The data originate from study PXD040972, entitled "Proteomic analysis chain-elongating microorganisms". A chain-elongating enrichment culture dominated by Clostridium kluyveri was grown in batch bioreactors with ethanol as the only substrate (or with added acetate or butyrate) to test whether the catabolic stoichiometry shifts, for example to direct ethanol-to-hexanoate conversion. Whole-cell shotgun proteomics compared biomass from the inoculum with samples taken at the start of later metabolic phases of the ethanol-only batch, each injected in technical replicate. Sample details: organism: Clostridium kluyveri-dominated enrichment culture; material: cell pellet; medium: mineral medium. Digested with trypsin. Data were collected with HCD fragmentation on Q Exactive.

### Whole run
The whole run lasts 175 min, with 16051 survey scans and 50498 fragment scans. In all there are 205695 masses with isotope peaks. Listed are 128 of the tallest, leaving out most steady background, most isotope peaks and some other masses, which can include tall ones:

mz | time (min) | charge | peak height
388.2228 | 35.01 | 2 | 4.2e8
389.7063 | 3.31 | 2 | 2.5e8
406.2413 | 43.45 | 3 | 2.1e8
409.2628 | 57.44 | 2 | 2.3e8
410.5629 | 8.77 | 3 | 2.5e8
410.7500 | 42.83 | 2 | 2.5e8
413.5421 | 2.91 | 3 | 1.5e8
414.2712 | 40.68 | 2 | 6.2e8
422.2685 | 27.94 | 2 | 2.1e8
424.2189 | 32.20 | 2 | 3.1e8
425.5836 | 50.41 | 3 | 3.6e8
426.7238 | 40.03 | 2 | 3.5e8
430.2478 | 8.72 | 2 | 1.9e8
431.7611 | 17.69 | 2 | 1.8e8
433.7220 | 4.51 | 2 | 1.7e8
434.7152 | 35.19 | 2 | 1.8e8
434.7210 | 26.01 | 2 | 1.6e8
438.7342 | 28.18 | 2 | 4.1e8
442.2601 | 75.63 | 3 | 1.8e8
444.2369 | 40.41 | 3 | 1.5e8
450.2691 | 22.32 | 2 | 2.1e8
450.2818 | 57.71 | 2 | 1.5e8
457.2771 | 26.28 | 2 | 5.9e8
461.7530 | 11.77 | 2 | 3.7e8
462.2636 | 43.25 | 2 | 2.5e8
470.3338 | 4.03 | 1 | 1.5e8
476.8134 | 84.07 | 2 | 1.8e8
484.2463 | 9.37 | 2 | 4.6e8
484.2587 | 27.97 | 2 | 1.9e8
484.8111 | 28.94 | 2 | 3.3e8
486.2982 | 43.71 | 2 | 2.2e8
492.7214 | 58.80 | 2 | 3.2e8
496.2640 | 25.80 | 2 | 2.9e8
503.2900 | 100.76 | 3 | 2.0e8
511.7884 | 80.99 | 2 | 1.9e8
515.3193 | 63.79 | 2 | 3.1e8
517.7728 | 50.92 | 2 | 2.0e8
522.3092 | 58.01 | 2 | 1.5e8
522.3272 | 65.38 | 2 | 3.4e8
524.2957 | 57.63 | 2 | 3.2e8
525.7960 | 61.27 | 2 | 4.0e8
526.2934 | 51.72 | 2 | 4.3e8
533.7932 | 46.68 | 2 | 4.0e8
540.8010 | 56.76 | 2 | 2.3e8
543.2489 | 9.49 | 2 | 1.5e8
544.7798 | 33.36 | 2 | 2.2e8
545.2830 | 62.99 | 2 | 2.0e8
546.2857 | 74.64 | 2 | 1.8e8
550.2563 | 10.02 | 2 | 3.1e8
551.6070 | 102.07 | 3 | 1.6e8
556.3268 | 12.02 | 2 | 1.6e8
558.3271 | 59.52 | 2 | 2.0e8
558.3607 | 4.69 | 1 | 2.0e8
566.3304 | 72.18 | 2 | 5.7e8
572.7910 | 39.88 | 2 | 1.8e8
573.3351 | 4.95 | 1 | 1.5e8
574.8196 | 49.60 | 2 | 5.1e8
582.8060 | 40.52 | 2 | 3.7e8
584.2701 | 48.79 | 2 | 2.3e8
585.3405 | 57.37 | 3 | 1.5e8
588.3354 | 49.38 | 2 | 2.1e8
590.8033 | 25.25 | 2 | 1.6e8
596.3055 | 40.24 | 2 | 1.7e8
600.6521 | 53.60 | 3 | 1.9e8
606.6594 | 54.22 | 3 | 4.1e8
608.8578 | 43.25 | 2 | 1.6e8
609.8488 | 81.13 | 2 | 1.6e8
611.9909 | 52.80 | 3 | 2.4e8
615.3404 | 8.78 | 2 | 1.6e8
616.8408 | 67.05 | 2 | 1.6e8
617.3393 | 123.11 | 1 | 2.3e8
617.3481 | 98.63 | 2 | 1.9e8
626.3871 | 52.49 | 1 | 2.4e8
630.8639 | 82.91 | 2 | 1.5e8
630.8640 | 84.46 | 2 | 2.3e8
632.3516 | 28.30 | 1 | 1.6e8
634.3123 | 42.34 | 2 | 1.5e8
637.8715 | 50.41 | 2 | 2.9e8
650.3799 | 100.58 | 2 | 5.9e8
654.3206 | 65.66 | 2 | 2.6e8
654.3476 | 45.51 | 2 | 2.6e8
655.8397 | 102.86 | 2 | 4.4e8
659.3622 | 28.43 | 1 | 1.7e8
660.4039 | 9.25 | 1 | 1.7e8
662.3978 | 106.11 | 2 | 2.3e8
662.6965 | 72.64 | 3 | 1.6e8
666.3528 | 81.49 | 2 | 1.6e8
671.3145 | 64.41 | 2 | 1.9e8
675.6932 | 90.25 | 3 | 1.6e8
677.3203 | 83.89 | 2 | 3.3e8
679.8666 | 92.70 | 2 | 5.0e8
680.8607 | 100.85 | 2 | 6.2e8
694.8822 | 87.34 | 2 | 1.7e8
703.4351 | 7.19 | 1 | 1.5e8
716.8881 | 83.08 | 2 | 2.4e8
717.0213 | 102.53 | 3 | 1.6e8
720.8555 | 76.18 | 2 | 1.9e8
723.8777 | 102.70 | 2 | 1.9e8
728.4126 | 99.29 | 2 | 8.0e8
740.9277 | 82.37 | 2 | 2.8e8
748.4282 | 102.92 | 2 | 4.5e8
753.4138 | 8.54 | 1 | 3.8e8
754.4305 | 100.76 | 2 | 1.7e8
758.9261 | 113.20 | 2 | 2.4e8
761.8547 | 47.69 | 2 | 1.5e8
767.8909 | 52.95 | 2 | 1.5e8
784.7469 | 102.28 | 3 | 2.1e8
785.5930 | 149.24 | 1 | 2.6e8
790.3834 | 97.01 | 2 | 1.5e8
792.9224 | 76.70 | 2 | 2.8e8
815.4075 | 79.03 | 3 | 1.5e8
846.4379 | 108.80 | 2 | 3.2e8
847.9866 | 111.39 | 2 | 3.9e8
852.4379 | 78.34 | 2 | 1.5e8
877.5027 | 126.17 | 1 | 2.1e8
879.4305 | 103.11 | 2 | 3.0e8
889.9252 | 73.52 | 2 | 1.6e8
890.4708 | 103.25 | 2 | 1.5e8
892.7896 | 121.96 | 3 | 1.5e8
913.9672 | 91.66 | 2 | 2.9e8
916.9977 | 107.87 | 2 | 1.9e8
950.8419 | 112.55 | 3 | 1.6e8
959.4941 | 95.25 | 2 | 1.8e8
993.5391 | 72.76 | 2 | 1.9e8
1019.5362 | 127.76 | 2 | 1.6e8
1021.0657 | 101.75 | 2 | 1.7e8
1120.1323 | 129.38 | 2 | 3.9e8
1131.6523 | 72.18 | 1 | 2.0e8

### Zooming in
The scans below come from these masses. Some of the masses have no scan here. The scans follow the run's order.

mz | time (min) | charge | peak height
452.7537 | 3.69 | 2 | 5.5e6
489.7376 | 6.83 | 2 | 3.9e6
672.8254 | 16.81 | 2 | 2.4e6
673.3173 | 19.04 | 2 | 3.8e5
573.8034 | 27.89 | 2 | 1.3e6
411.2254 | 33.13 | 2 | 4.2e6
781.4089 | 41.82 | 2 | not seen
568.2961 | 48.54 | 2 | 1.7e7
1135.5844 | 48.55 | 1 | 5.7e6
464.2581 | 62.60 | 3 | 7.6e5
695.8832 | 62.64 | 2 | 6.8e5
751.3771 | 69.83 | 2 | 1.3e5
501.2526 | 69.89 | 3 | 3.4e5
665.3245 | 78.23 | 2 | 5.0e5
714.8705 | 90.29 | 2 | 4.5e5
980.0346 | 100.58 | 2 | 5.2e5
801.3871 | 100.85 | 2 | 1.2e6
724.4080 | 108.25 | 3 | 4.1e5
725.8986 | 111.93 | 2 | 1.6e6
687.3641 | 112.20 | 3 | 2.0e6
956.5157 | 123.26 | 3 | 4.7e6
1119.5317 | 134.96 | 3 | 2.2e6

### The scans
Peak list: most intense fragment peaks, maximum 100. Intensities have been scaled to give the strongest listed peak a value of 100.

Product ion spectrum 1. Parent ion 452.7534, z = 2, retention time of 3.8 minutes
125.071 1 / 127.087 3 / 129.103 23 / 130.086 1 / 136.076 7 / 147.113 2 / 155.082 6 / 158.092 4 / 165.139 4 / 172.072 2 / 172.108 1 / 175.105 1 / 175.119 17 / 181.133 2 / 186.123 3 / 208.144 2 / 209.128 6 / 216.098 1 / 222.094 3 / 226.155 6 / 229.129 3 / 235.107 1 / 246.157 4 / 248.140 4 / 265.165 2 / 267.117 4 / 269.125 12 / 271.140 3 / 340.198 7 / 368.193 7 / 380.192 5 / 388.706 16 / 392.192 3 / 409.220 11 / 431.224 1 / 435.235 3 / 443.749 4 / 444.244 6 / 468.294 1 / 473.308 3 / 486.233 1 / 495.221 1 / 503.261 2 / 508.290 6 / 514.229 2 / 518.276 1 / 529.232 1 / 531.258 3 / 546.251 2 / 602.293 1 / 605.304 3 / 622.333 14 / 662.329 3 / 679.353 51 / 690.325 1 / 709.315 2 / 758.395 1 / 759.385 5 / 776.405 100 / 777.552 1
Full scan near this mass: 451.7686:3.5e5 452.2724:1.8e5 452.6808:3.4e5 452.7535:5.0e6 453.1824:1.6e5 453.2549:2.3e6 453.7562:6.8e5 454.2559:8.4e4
Rank 1: KPGNVYAR (secure)
What each peak is:
175.119	y_1
246.157	y_2
409.220	y_3
508.290	y_4
622.333	y_5
679.353	y_6
776.405	y_7
388.706	y_7^2
226.155	b_2
158.092	y_1-NH3
229.129	y_2-NH3
392.192	y_3-NH3
605.304	y_5-NH3
662.329	y_6-NH3
759.385	y_7-NH3
208.144	b_2-H2O
209.128	b_2-NH3
265.165	b_3-H2O
380.192	b_4-NH3
443.749	p-H2O^2
444.244	p-NH3^2
127.087	int. PG-CO
155.082	int. PG
172.072	int. GN
235.107	int. YA
269.125	int. PGN
271.140	int. GNV
368.193	int. PGNV
531.258	int. PGNVY
602.293	int. PGNVYA
136.076	imm. Y

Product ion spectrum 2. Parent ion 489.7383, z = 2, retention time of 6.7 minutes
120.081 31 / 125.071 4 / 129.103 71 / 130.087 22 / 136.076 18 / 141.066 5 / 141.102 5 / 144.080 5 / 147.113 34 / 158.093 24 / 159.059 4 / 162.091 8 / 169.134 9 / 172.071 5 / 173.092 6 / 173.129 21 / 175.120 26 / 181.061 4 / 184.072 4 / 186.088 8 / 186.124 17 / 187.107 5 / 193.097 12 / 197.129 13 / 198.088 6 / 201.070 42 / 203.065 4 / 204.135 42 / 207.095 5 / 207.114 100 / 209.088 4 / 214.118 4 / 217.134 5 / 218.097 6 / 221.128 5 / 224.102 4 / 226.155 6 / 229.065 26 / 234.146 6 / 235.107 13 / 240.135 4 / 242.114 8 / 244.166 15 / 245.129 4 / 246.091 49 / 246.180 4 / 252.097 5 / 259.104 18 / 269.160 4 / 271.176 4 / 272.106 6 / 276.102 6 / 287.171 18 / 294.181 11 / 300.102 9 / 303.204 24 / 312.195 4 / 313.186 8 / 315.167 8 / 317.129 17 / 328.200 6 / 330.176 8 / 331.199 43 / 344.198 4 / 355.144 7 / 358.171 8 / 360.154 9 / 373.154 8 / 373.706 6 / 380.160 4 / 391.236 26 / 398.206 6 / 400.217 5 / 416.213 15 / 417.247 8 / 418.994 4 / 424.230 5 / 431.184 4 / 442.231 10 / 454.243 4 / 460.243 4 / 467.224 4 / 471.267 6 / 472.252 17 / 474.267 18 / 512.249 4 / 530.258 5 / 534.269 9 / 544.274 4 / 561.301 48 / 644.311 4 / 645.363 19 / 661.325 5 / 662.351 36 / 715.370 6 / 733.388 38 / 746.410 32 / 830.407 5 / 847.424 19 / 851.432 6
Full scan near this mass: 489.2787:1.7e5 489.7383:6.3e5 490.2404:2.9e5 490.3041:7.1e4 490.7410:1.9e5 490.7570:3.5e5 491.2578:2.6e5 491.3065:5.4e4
Rank 1: MNAQTQASK (uncertain); or MNATQQASK (outside chance)
Two adjacent residues could be the other way round.
What each peak is (top candidate):
147.113	y_1
234.146	y_2
662.351	y_6
733.388	y_7
847.424	y_8
246.091	b_2
317.129	b_3
129.103	y_1-H2O
130.087	y_1-NH3
287.171	y_3-H2O
416.213	y_4-NH3
715.370	y_7-H2O
830.407	y_8-NH3
229.065	b_2-NH3
300.102	b_3-NH3
218.097	a_2
358.171	int. QTQ

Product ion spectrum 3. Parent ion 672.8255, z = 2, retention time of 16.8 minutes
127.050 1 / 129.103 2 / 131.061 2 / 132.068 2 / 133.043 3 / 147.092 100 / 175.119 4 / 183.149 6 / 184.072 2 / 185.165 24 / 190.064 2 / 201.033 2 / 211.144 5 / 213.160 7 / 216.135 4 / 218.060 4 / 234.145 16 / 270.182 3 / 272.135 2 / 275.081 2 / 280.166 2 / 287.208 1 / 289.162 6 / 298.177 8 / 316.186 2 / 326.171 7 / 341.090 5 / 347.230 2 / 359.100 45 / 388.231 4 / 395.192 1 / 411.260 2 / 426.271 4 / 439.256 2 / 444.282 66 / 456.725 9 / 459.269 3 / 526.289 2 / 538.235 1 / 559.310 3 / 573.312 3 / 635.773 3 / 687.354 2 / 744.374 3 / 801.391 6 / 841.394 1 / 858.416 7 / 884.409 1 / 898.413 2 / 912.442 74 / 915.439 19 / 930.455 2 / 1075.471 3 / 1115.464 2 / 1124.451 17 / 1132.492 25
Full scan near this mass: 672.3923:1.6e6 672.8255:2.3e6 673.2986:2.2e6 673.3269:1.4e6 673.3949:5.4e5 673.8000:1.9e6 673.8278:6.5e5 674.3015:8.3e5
Rank 1: VIGC[+57.0215]GGGGNNAVNR (secure)
What each peak is:
175.119	y_1
289.162	y_2
388.231	y_3
459.269	y_4
573.312	y_5
687.354	y_6
744.374	y_7
801.391	y_8
858.416	y_9
915.439	y_10
1075.471	y_11
538.235	y_11^2
1132.492	y_12
213.160	b_2
270.182	b_3
272.135	y_2-NH3
841.394	y_9-NH3
898.413	y_10-NH3
1115.464	y_12-NH3
185.165	a_2
275.081	int. GC[+57.0215]G
133.043	imm. C(cam)

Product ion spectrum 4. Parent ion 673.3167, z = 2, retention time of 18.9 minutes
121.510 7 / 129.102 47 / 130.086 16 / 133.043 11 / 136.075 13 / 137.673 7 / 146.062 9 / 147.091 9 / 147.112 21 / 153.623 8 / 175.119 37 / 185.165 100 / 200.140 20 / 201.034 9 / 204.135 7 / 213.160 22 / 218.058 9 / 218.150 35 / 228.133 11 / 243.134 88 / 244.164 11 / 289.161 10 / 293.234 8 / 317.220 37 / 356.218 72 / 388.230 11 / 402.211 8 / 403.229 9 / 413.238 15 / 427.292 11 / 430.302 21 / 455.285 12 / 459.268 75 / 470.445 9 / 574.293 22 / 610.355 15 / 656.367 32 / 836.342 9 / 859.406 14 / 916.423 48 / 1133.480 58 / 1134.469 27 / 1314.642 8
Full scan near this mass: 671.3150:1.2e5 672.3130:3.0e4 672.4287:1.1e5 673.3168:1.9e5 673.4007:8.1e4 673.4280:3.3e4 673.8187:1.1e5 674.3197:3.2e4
Against scan 3, the neutral mass is about 0.98 Da heavier. Shared peaks include scan 3's b_2, y_1, y_2, y_3 and y_4. Shifted by that mass: scan 3's y_5 to 574.293, y_9 to 859.406, y_10 to 916.423, y_12 to 1133.480.
Rank 1: VIGC[+57.0215]GGGGNN[+0.9840]AVNR (secure)
What each peak is:
175.119	y_1
289.161	y_2
388.230	y_3
459.268	y_4
574.293	y_5
859.406	y_9
916.423	y_10
1133.480	y_12
213.160	b_2
185.165	a_2
133.043	imm. C(cam)

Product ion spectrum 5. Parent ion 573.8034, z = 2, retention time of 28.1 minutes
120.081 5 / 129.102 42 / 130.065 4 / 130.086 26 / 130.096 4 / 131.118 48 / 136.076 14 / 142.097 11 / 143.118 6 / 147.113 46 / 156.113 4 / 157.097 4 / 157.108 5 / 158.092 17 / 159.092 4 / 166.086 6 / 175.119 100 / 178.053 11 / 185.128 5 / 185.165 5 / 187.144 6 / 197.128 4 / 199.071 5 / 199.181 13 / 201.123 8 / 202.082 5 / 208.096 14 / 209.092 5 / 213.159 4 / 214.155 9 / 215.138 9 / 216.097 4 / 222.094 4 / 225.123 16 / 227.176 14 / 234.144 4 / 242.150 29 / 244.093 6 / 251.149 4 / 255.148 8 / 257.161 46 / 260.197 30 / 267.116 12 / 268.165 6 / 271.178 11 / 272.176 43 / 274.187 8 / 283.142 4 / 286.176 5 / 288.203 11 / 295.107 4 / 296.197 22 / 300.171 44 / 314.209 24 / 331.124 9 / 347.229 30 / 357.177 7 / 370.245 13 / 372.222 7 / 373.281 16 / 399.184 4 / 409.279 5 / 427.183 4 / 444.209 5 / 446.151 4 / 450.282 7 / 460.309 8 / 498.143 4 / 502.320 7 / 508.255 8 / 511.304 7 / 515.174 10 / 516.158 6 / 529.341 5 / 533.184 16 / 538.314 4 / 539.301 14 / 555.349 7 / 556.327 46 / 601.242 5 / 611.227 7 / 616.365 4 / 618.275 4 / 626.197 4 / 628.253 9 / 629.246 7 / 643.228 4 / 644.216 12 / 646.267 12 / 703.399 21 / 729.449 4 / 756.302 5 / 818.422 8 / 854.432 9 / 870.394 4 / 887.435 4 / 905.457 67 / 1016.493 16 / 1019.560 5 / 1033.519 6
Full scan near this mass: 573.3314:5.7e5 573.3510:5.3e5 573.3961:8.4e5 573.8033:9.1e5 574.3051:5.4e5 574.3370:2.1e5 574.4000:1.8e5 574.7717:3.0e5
Rank 1: IQSDSNELIK (secure)
What each peak is:
147.113	y_1
260.197	y_2
373.281	y_3
502.320	y_4
616.365	y_5
703.399	y_6
818.422	y_7
905.457	y_8
1033.519	y_9
242.150	b_2
444.209	b_4
129.102	y_1-H2O
130.086	y_1-NH3
300.171	y_5-NH3^2
1016.493	y_9-NH3
508.255	y_9-H2O^2
225.123	b_2-NH3
427.183	b_4-NH3
628.253	b_6-NH3
214.155	a_2
331.124	int. QSD
357.177	int. NEL
446.151	int. DSNE

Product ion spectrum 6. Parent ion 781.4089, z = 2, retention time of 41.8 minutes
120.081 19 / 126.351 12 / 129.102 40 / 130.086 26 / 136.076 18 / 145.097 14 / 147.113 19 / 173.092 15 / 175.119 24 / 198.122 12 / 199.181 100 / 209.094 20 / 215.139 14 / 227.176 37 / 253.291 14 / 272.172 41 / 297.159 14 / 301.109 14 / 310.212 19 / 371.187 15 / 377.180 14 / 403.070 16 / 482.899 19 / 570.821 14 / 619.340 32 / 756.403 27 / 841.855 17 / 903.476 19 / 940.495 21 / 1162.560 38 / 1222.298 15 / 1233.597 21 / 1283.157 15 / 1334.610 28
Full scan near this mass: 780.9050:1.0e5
Rank 1: IITAGSDFHGSISQK via the M+1 peak (secure)
What each peak is:
147.113	y_1
619.340	y_6
756.403	y_7
903.476	y_8
1162.560	y_11
1233.597	y_12
1334.610	y_13
227.176	b_2
129.102	y_1-H2O
130.086	y_1-NH3
310.212	b_3-H2O
199.181	a_2
145.097	int. TA-CO
173.092	int. TA
215.139	int. IT
120.081	imm. F

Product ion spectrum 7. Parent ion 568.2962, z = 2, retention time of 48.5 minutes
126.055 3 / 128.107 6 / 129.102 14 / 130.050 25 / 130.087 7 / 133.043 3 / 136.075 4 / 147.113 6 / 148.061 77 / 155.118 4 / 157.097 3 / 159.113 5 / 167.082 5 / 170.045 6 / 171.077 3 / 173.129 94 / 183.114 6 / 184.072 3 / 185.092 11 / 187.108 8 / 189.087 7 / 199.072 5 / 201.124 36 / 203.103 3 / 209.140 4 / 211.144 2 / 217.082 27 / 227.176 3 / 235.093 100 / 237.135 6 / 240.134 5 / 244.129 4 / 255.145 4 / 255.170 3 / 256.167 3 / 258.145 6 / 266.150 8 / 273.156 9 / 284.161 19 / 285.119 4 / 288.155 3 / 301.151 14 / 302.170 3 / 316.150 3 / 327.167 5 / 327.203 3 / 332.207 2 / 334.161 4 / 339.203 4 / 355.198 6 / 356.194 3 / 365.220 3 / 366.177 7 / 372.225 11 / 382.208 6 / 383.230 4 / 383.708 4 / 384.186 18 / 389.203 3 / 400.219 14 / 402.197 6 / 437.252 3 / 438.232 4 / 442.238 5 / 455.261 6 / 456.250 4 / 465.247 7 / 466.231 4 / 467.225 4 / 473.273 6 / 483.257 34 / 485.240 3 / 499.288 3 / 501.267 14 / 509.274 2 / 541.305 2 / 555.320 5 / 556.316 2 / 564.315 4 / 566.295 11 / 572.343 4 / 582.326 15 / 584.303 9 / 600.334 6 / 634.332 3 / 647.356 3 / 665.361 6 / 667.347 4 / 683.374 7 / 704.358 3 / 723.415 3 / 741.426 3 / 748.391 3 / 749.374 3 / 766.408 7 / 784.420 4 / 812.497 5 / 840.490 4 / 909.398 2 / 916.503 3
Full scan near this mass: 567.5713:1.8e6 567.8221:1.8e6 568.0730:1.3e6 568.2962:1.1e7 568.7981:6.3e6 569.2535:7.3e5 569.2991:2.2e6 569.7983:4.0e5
Rank 1: TVGSGVVTTVSE (secure)
What each peak is:
148.061	y_1
235.093	y_2
334.161	y_3
201.124	b_2
258.145	b_3
402.197	b_5
501.267	b_6
600.334	b_7
130.050	y_1-H2O
217.082	y_2-H2O
316.150	y_3-H2O
183.114	b_2-H2O
240.134	b_3-H2O
327.167	b_4-H2O
384.186	b_5-H2O
483.257	b_6-H2O
582.326	b_7-H2O
683.374	b_8-H2O
784.420	b_9-H2O
173.129	a_2
473.273	a_6
572.343	a_7
129.102	int. VG-CO
157.097	int. VG
159.113	int. VS-CO
185.092	int. TT-H2O
187.108	int. VS
203.103	int. TT
244.129	int. VGS
256.167	int. GVV
284.161	int. VTT-H2O
288.155	int. TVS
301.151	int. VGSG
302.170	int. VTT
389.203	int. TTVS

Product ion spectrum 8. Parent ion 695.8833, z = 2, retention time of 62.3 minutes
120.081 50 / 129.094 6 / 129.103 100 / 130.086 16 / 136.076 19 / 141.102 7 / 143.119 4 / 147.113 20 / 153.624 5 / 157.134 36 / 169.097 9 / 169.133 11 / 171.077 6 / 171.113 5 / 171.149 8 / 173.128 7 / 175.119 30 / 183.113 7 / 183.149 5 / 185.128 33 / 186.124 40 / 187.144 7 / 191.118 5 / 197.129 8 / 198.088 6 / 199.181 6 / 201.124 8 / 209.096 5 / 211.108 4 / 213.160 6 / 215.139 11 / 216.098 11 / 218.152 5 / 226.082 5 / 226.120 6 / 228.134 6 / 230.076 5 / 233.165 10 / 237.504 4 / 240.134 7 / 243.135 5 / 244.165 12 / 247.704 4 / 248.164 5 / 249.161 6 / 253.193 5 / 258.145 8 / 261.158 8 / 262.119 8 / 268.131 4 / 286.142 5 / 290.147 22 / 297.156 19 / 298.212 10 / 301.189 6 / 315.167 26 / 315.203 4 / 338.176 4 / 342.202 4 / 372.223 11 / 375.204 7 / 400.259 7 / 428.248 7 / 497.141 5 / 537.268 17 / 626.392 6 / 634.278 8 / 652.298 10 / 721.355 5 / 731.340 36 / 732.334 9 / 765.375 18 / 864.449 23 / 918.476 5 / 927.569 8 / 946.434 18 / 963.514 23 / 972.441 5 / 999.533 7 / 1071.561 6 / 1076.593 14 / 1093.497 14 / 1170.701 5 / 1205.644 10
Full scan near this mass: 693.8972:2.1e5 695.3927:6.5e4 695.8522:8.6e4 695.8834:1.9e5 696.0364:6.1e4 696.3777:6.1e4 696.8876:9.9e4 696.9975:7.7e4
Rank 1: GKEIVVLDNFEK (secure)
What each peak is:
147.113	y_1
537.268	y_4
652.298	y_5
765.375	y_6
864.449	y_7
963.514	y_8
1076.593	y_9
1205.644	y_10
186.124	b_2
315.167	b_3
428.248	b_4
626.392	b_6
129.103	y_1-H2O
130.086	y_1-NH3
258.145	y_2-H2O
634.278	y_5-H2O
169.097	b_2-NH3
297.156	b_3-H2O
400.259	a_4
342.202	int. EIV
120.081	imm. F

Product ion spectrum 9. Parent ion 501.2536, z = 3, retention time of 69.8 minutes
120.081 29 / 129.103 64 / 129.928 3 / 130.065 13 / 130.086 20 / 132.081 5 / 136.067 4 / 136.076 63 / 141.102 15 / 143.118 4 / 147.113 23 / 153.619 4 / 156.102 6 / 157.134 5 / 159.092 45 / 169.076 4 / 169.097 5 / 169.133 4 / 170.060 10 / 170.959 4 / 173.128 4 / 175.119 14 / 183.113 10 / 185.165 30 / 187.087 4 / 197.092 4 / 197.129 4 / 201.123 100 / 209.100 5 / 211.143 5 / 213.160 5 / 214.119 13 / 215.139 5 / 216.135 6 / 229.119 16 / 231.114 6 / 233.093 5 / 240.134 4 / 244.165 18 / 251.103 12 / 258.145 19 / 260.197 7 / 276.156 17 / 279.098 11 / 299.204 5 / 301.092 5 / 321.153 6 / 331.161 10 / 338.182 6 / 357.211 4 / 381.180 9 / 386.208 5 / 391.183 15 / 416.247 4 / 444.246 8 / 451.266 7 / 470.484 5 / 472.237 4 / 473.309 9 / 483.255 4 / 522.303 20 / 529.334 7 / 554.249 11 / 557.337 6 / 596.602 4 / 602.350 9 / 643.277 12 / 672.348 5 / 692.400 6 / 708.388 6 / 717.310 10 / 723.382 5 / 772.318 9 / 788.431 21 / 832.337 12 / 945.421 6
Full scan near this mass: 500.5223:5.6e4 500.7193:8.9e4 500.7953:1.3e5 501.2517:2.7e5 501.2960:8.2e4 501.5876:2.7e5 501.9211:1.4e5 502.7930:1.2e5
Rank 1: ISKDILDYYDEK (secure)
What each peak is:
147.113	y_1
276.156	y_2
391.183	y_3
554.249	y_4
717.310	y_5
832.337	y_6
945.421	y_7
201.123	b_2
444.246	b_4
129.103	y_1-H2O
130.086	y_1-NH3
258.145	y_2-H2O
187.087	y_3-H2O^2
183.113	b_2-H2O
173.128	a_2
331.161	int. SKD
357.211	int. KDI
136.076	imm. Y

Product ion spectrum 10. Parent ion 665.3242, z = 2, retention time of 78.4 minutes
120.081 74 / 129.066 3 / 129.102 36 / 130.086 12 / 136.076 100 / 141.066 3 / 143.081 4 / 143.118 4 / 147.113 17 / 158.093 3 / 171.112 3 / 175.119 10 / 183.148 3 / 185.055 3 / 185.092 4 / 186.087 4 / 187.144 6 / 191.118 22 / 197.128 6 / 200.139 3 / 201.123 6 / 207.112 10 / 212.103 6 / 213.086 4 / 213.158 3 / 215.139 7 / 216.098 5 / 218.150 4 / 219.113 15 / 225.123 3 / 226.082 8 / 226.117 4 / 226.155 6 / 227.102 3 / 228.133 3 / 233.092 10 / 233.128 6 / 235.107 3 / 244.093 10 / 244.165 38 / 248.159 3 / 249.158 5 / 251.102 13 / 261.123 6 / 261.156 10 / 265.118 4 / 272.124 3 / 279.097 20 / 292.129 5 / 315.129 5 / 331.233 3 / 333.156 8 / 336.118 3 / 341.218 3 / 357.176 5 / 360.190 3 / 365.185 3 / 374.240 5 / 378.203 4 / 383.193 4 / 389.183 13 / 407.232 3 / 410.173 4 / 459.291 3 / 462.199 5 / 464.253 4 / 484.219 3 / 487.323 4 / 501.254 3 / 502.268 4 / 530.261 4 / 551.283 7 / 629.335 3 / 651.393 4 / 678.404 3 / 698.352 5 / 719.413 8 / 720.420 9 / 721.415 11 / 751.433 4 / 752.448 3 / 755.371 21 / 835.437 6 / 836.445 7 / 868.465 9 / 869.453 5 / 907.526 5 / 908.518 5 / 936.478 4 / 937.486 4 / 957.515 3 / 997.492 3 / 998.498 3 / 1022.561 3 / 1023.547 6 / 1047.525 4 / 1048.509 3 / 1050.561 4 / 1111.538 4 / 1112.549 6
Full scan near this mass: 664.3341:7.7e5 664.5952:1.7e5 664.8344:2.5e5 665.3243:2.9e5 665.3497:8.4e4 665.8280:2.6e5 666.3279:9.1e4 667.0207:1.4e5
Rank 1: FANELGFSGYPK (secure)
What each peak is:
147.113	y_1
244.165	y_2
407.232	y_3
464.253	y_4
551.283	y_5
698.352	y_6
755.371	y_7
868.465	y_8
997.492	y_9
1111.538	y_10
219.113	b_2
333.156	b_3
462.199	b_4
129.102	y_1-H2O
130.086	y_1-NH3
226.155	y_2-H2O
191.118	a_2
143.118	int. LG-CO
158.093	int. AN-CO
171.112	int. LG
186.087	int. AN
207.112	int. FS-CO
216.098	int. NE-CO
226.082	int. NE-H2O
233.128	int. YP-CO
235.107	int. FS
244.093	int. NE
261.123	int. YP
292.129	int. GFS
315.129	int. ANE
357.176	int. NEL
120.081	imm. F
136.076	imm. Y
998.498	y_9 isotope
1112.549	y_10 isotope

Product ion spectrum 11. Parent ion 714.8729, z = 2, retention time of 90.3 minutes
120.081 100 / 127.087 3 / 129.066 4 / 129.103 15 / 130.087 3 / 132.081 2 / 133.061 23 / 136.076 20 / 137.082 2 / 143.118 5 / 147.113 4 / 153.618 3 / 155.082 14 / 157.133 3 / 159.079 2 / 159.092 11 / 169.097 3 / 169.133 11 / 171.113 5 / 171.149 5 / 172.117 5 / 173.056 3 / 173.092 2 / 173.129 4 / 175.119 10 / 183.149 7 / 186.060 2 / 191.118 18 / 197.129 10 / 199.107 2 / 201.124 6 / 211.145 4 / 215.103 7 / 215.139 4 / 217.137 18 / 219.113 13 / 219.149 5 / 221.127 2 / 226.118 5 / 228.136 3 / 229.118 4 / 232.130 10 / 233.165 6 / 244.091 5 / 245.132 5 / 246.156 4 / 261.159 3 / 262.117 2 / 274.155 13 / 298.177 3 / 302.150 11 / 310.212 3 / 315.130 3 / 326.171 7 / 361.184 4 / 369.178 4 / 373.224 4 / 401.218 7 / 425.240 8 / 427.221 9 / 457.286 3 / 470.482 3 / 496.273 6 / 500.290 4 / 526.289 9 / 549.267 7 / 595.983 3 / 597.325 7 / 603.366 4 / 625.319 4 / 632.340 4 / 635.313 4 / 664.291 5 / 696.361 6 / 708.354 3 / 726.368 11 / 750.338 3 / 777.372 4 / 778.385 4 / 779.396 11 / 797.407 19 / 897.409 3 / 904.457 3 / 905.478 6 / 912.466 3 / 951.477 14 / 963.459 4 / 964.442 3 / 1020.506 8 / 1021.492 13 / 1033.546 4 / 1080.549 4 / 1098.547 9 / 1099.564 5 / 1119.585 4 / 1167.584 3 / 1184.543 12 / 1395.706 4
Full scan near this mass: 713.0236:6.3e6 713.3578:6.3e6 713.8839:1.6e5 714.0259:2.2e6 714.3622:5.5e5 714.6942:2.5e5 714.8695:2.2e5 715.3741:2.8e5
Rank 1: TPVEVAEAPGFVVN (secure)
What each peak is:
133.061	y_1
232.130	y_2
632.340	y_6
199.107	b_2
298.177	b_3
427.221	b_4
526.289	b_5
597.325	b_6
726.368	b_7
797.407	b_8
951.477	b_10
1098.547	b_11
215.103	y_2-NH3
708.354	b_7-H2O
779.396	b_8-H2O
171.113	a_2
226.118	int. APG
302.150	int. PGF
326.171	int. PVE
369.178	int. AEAP
401.218	int. PGFV
425.240	int. PVEV
500.290	int. PGFVV
625.319	int. PVEVAE
120.081	imm. F

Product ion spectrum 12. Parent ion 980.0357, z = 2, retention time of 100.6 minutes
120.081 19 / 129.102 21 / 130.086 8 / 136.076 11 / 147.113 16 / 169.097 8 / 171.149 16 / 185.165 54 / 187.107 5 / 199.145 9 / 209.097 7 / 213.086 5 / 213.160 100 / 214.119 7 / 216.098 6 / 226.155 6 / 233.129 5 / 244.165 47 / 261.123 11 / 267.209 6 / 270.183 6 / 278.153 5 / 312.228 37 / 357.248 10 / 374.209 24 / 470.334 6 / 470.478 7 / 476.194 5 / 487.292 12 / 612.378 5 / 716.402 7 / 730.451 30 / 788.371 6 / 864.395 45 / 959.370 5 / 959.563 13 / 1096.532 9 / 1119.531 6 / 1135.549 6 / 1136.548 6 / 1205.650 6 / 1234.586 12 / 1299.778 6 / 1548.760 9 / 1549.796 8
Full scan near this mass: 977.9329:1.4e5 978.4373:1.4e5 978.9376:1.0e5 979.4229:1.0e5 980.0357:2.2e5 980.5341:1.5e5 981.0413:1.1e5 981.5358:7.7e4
Rank 1: IVVVGGTENMSAAPYLLPK (secure)
What each peak is:
147.113	y_1
244.165	y_2
357.248	y_3
470.334	y_4
730.451	y_6
959.563	y_9
1548.760	y_15
213.160	b_2
312.228	b_3
129.102	y_1-H2O
130.086	y_1-NH3
226.155	y_2-H2O
185.165	a_2
169.097	int. AP
171.149	int. VV-CO
199.145	int. VV
214.119	int. VGG
216.098	int. GGT
233.129	int. PY-CO
261.123	int. PY
374.209	int. PYL
487.292	int. PYLL
136.076	imm. Y

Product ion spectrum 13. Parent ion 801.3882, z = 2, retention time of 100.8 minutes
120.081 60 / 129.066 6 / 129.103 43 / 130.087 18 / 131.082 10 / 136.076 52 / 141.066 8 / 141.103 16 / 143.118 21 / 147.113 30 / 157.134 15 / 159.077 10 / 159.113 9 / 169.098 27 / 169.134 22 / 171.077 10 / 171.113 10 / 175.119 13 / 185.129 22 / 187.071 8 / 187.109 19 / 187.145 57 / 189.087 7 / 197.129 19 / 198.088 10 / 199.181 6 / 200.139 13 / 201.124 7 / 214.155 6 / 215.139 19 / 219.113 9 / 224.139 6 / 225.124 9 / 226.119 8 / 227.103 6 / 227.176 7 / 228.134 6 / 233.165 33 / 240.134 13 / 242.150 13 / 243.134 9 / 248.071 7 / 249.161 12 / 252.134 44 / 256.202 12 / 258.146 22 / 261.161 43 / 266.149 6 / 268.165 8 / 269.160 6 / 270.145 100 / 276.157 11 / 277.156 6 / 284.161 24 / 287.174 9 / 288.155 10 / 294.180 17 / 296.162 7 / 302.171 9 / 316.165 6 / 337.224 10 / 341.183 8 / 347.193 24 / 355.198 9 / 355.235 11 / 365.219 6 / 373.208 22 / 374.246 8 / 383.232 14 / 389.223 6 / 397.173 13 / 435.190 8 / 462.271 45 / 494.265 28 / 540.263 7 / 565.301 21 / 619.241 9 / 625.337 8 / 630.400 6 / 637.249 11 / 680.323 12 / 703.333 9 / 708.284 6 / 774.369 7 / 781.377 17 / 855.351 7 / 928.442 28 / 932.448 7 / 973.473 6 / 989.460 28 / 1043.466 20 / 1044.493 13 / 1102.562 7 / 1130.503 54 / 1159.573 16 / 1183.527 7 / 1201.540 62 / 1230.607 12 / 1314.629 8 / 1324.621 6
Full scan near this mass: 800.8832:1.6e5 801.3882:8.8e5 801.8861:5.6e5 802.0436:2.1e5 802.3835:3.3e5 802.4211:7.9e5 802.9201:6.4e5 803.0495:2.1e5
Rank 1: VSTIASDFTDAFAEK (secure)
What each peak is:
147.113	y_1
276.157	y_2
347.193	y_3
494.265	y_4
565.301	y_5
680.323	y_6
781.377	y_7
928.442	y_8
1043.466	y_9
1130.503	y_10
1201.540	y_11
1314.629	y_12
187.109	b_2
288.155	b_3
129.103	y_1-H2O
130.087	y_1-NH3
258.146	y_2-H2O
1183.527	y_11-H2O
169.098	b_2-H2O
270.145	b_3-H2O
383.232	b_4-H2O
159.113	a_2
284.161	int. STI-H2O
302.171	int. STI
373.208	int. STIA
435.190	int. FTDA
120.081	imm. F

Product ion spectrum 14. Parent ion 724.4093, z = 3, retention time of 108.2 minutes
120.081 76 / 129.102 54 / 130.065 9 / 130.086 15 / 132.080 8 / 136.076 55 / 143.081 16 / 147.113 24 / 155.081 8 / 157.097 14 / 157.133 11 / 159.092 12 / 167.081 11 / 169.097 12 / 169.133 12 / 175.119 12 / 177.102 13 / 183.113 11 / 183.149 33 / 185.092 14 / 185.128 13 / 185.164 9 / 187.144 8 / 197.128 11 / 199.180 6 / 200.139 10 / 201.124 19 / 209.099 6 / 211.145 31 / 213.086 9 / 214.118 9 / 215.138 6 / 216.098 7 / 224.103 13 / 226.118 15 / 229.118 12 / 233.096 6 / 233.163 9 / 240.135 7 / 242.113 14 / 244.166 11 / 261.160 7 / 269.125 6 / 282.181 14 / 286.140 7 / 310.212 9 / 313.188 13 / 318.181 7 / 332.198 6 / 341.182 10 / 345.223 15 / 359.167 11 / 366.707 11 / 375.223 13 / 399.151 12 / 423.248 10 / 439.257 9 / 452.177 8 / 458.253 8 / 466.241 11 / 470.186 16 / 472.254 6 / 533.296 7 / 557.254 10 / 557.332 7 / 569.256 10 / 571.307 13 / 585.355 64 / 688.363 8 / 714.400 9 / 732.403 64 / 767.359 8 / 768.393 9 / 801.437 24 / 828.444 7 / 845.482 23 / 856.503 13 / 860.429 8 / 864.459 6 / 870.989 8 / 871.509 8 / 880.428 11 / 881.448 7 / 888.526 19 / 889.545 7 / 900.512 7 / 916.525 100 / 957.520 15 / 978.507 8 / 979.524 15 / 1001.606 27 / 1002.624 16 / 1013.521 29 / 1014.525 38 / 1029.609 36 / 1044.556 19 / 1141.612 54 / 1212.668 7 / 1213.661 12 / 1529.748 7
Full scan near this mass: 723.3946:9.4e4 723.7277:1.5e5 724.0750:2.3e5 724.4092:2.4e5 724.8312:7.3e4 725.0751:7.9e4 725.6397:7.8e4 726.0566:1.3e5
Rank 1: RSDLIFLALPSGVSEPIVEK via the M+1 peak (secure)
What each peak is:
147.113	y_1
375.223	y_3
585.355	y_5
714.400	y_6
801.437	y_7
900.512	y_8
957.520	y_9
1044.556	y_10
1141.612	y_11
571.307	y_11^2
359.167	b_3
472.254	b_4
732.403	b_6
366.707	b_6^2
845.482	b_7
423.248	b_7^2
916.525	b_8
1029.609	b_9
129.102	y_1-H2O
130.086	y_1-NH3
888.526	a_8
224.103	int. PSG-H2O
242.113	int. PSG
282.181	int. ALP
310.212	int. PIV
332.198	int. FLA
341.182	int. PSGV
439.257	int. EPIV
557.254	int. PSGVSE
120.081	imm. F

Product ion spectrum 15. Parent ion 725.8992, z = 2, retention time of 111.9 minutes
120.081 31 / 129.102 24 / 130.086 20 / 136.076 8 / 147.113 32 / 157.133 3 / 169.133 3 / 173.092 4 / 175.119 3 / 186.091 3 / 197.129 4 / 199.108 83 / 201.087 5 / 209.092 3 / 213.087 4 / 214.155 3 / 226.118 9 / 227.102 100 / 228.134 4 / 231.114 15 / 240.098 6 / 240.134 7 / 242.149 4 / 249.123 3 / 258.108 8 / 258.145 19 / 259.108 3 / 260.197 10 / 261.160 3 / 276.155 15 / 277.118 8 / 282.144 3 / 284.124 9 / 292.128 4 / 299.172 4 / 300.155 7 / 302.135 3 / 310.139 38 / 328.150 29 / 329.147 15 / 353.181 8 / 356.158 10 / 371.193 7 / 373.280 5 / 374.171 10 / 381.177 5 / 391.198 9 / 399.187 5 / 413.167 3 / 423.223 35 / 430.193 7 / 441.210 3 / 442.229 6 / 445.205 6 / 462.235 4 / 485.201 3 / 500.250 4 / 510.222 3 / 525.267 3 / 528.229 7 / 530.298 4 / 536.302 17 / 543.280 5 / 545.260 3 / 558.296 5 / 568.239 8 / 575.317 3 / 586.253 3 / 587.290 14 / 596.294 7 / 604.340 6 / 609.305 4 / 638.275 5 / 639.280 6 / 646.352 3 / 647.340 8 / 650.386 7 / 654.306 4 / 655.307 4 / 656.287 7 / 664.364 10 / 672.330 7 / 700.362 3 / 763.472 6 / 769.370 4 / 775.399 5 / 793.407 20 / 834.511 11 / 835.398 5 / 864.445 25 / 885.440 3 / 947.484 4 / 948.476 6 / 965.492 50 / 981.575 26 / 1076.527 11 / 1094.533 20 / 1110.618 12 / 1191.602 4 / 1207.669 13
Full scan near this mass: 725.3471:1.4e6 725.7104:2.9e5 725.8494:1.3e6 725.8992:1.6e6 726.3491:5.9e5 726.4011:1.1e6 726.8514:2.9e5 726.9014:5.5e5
Rank 1: GSVPEFALNYILK (secure)
What each peak is:
147.113	y_1
260.197	y_2
373.280	y_3
650.386	y_5
763.472	y_6
834.511	y_7
981.575	y_8
1110.618	y_9
1207.669	y_10
604.340	y_10^2
1191.602	b_11
129.102	y_1-H2O
130.086	y_1-NH3
226.118	b_3-H2O
120.081	imm. F
136.076	imm. Y

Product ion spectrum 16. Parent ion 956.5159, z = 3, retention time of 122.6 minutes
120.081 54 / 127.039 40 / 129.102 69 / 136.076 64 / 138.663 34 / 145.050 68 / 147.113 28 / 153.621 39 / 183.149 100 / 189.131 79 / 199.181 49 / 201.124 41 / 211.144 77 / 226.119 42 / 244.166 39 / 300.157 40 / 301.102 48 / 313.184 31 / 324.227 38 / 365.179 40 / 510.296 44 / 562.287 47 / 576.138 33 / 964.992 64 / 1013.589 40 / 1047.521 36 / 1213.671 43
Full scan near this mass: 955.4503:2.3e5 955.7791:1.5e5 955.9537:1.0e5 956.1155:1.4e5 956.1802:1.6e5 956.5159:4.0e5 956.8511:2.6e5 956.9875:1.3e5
Rank 1: LDAPILLTTPDTLSSDAESAIEQLKPK via the M+1 peak (probable)
What each peak is:
147.113	y_1
244.166	y_2
1013.589	y_9
1213.671	y_11
964.992	y_18^2
300.157	b_3
510.296	b_5
129.102	y_1-H2O
201.124	a_2
324.227	int. PIL

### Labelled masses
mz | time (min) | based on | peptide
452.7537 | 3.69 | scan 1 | KPGNVYAR
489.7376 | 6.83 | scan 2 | MNAQTQASK (only a guess)
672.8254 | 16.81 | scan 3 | VIGC[+57.0215]GGGGNNAVNR
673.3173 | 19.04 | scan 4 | VIGC[+57.0215]GGGGNN[+0.9840]AVNR
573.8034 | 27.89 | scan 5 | IQSDSNELIK
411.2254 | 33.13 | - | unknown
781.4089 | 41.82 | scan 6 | IITAGSDFHGSISQK via the M+1 peak
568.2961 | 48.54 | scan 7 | TVGSGVVTTVSE
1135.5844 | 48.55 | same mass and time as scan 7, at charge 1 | TVGSGVVTTVSE
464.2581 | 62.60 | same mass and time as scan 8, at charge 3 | GKEIVVLDNFEK
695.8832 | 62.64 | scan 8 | GKEIVVLDNFEK
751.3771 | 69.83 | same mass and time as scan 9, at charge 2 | ISKDILDYYDEK
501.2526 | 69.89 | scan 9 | ISKDILDYYDEK
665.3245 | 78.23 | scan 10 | FANELGFSGYPK
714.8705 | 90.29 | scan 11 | TPVEVAEAPGFVVN
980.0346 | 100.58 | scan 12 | IVVVGGTENMSAAPYLLPK
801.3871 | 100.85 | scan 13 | VSTIASDFTDAFAEK
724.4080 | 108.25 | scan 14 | RSDLIFLALPSGVSEPIVEK via the M+1 peak
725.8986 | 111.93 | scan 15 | GSVPEFALNYILK
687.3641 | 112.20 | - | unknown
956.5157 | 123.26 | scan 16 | LDAPILLTTPDTLSSDAESAIEQLKPK via the M+1 peak
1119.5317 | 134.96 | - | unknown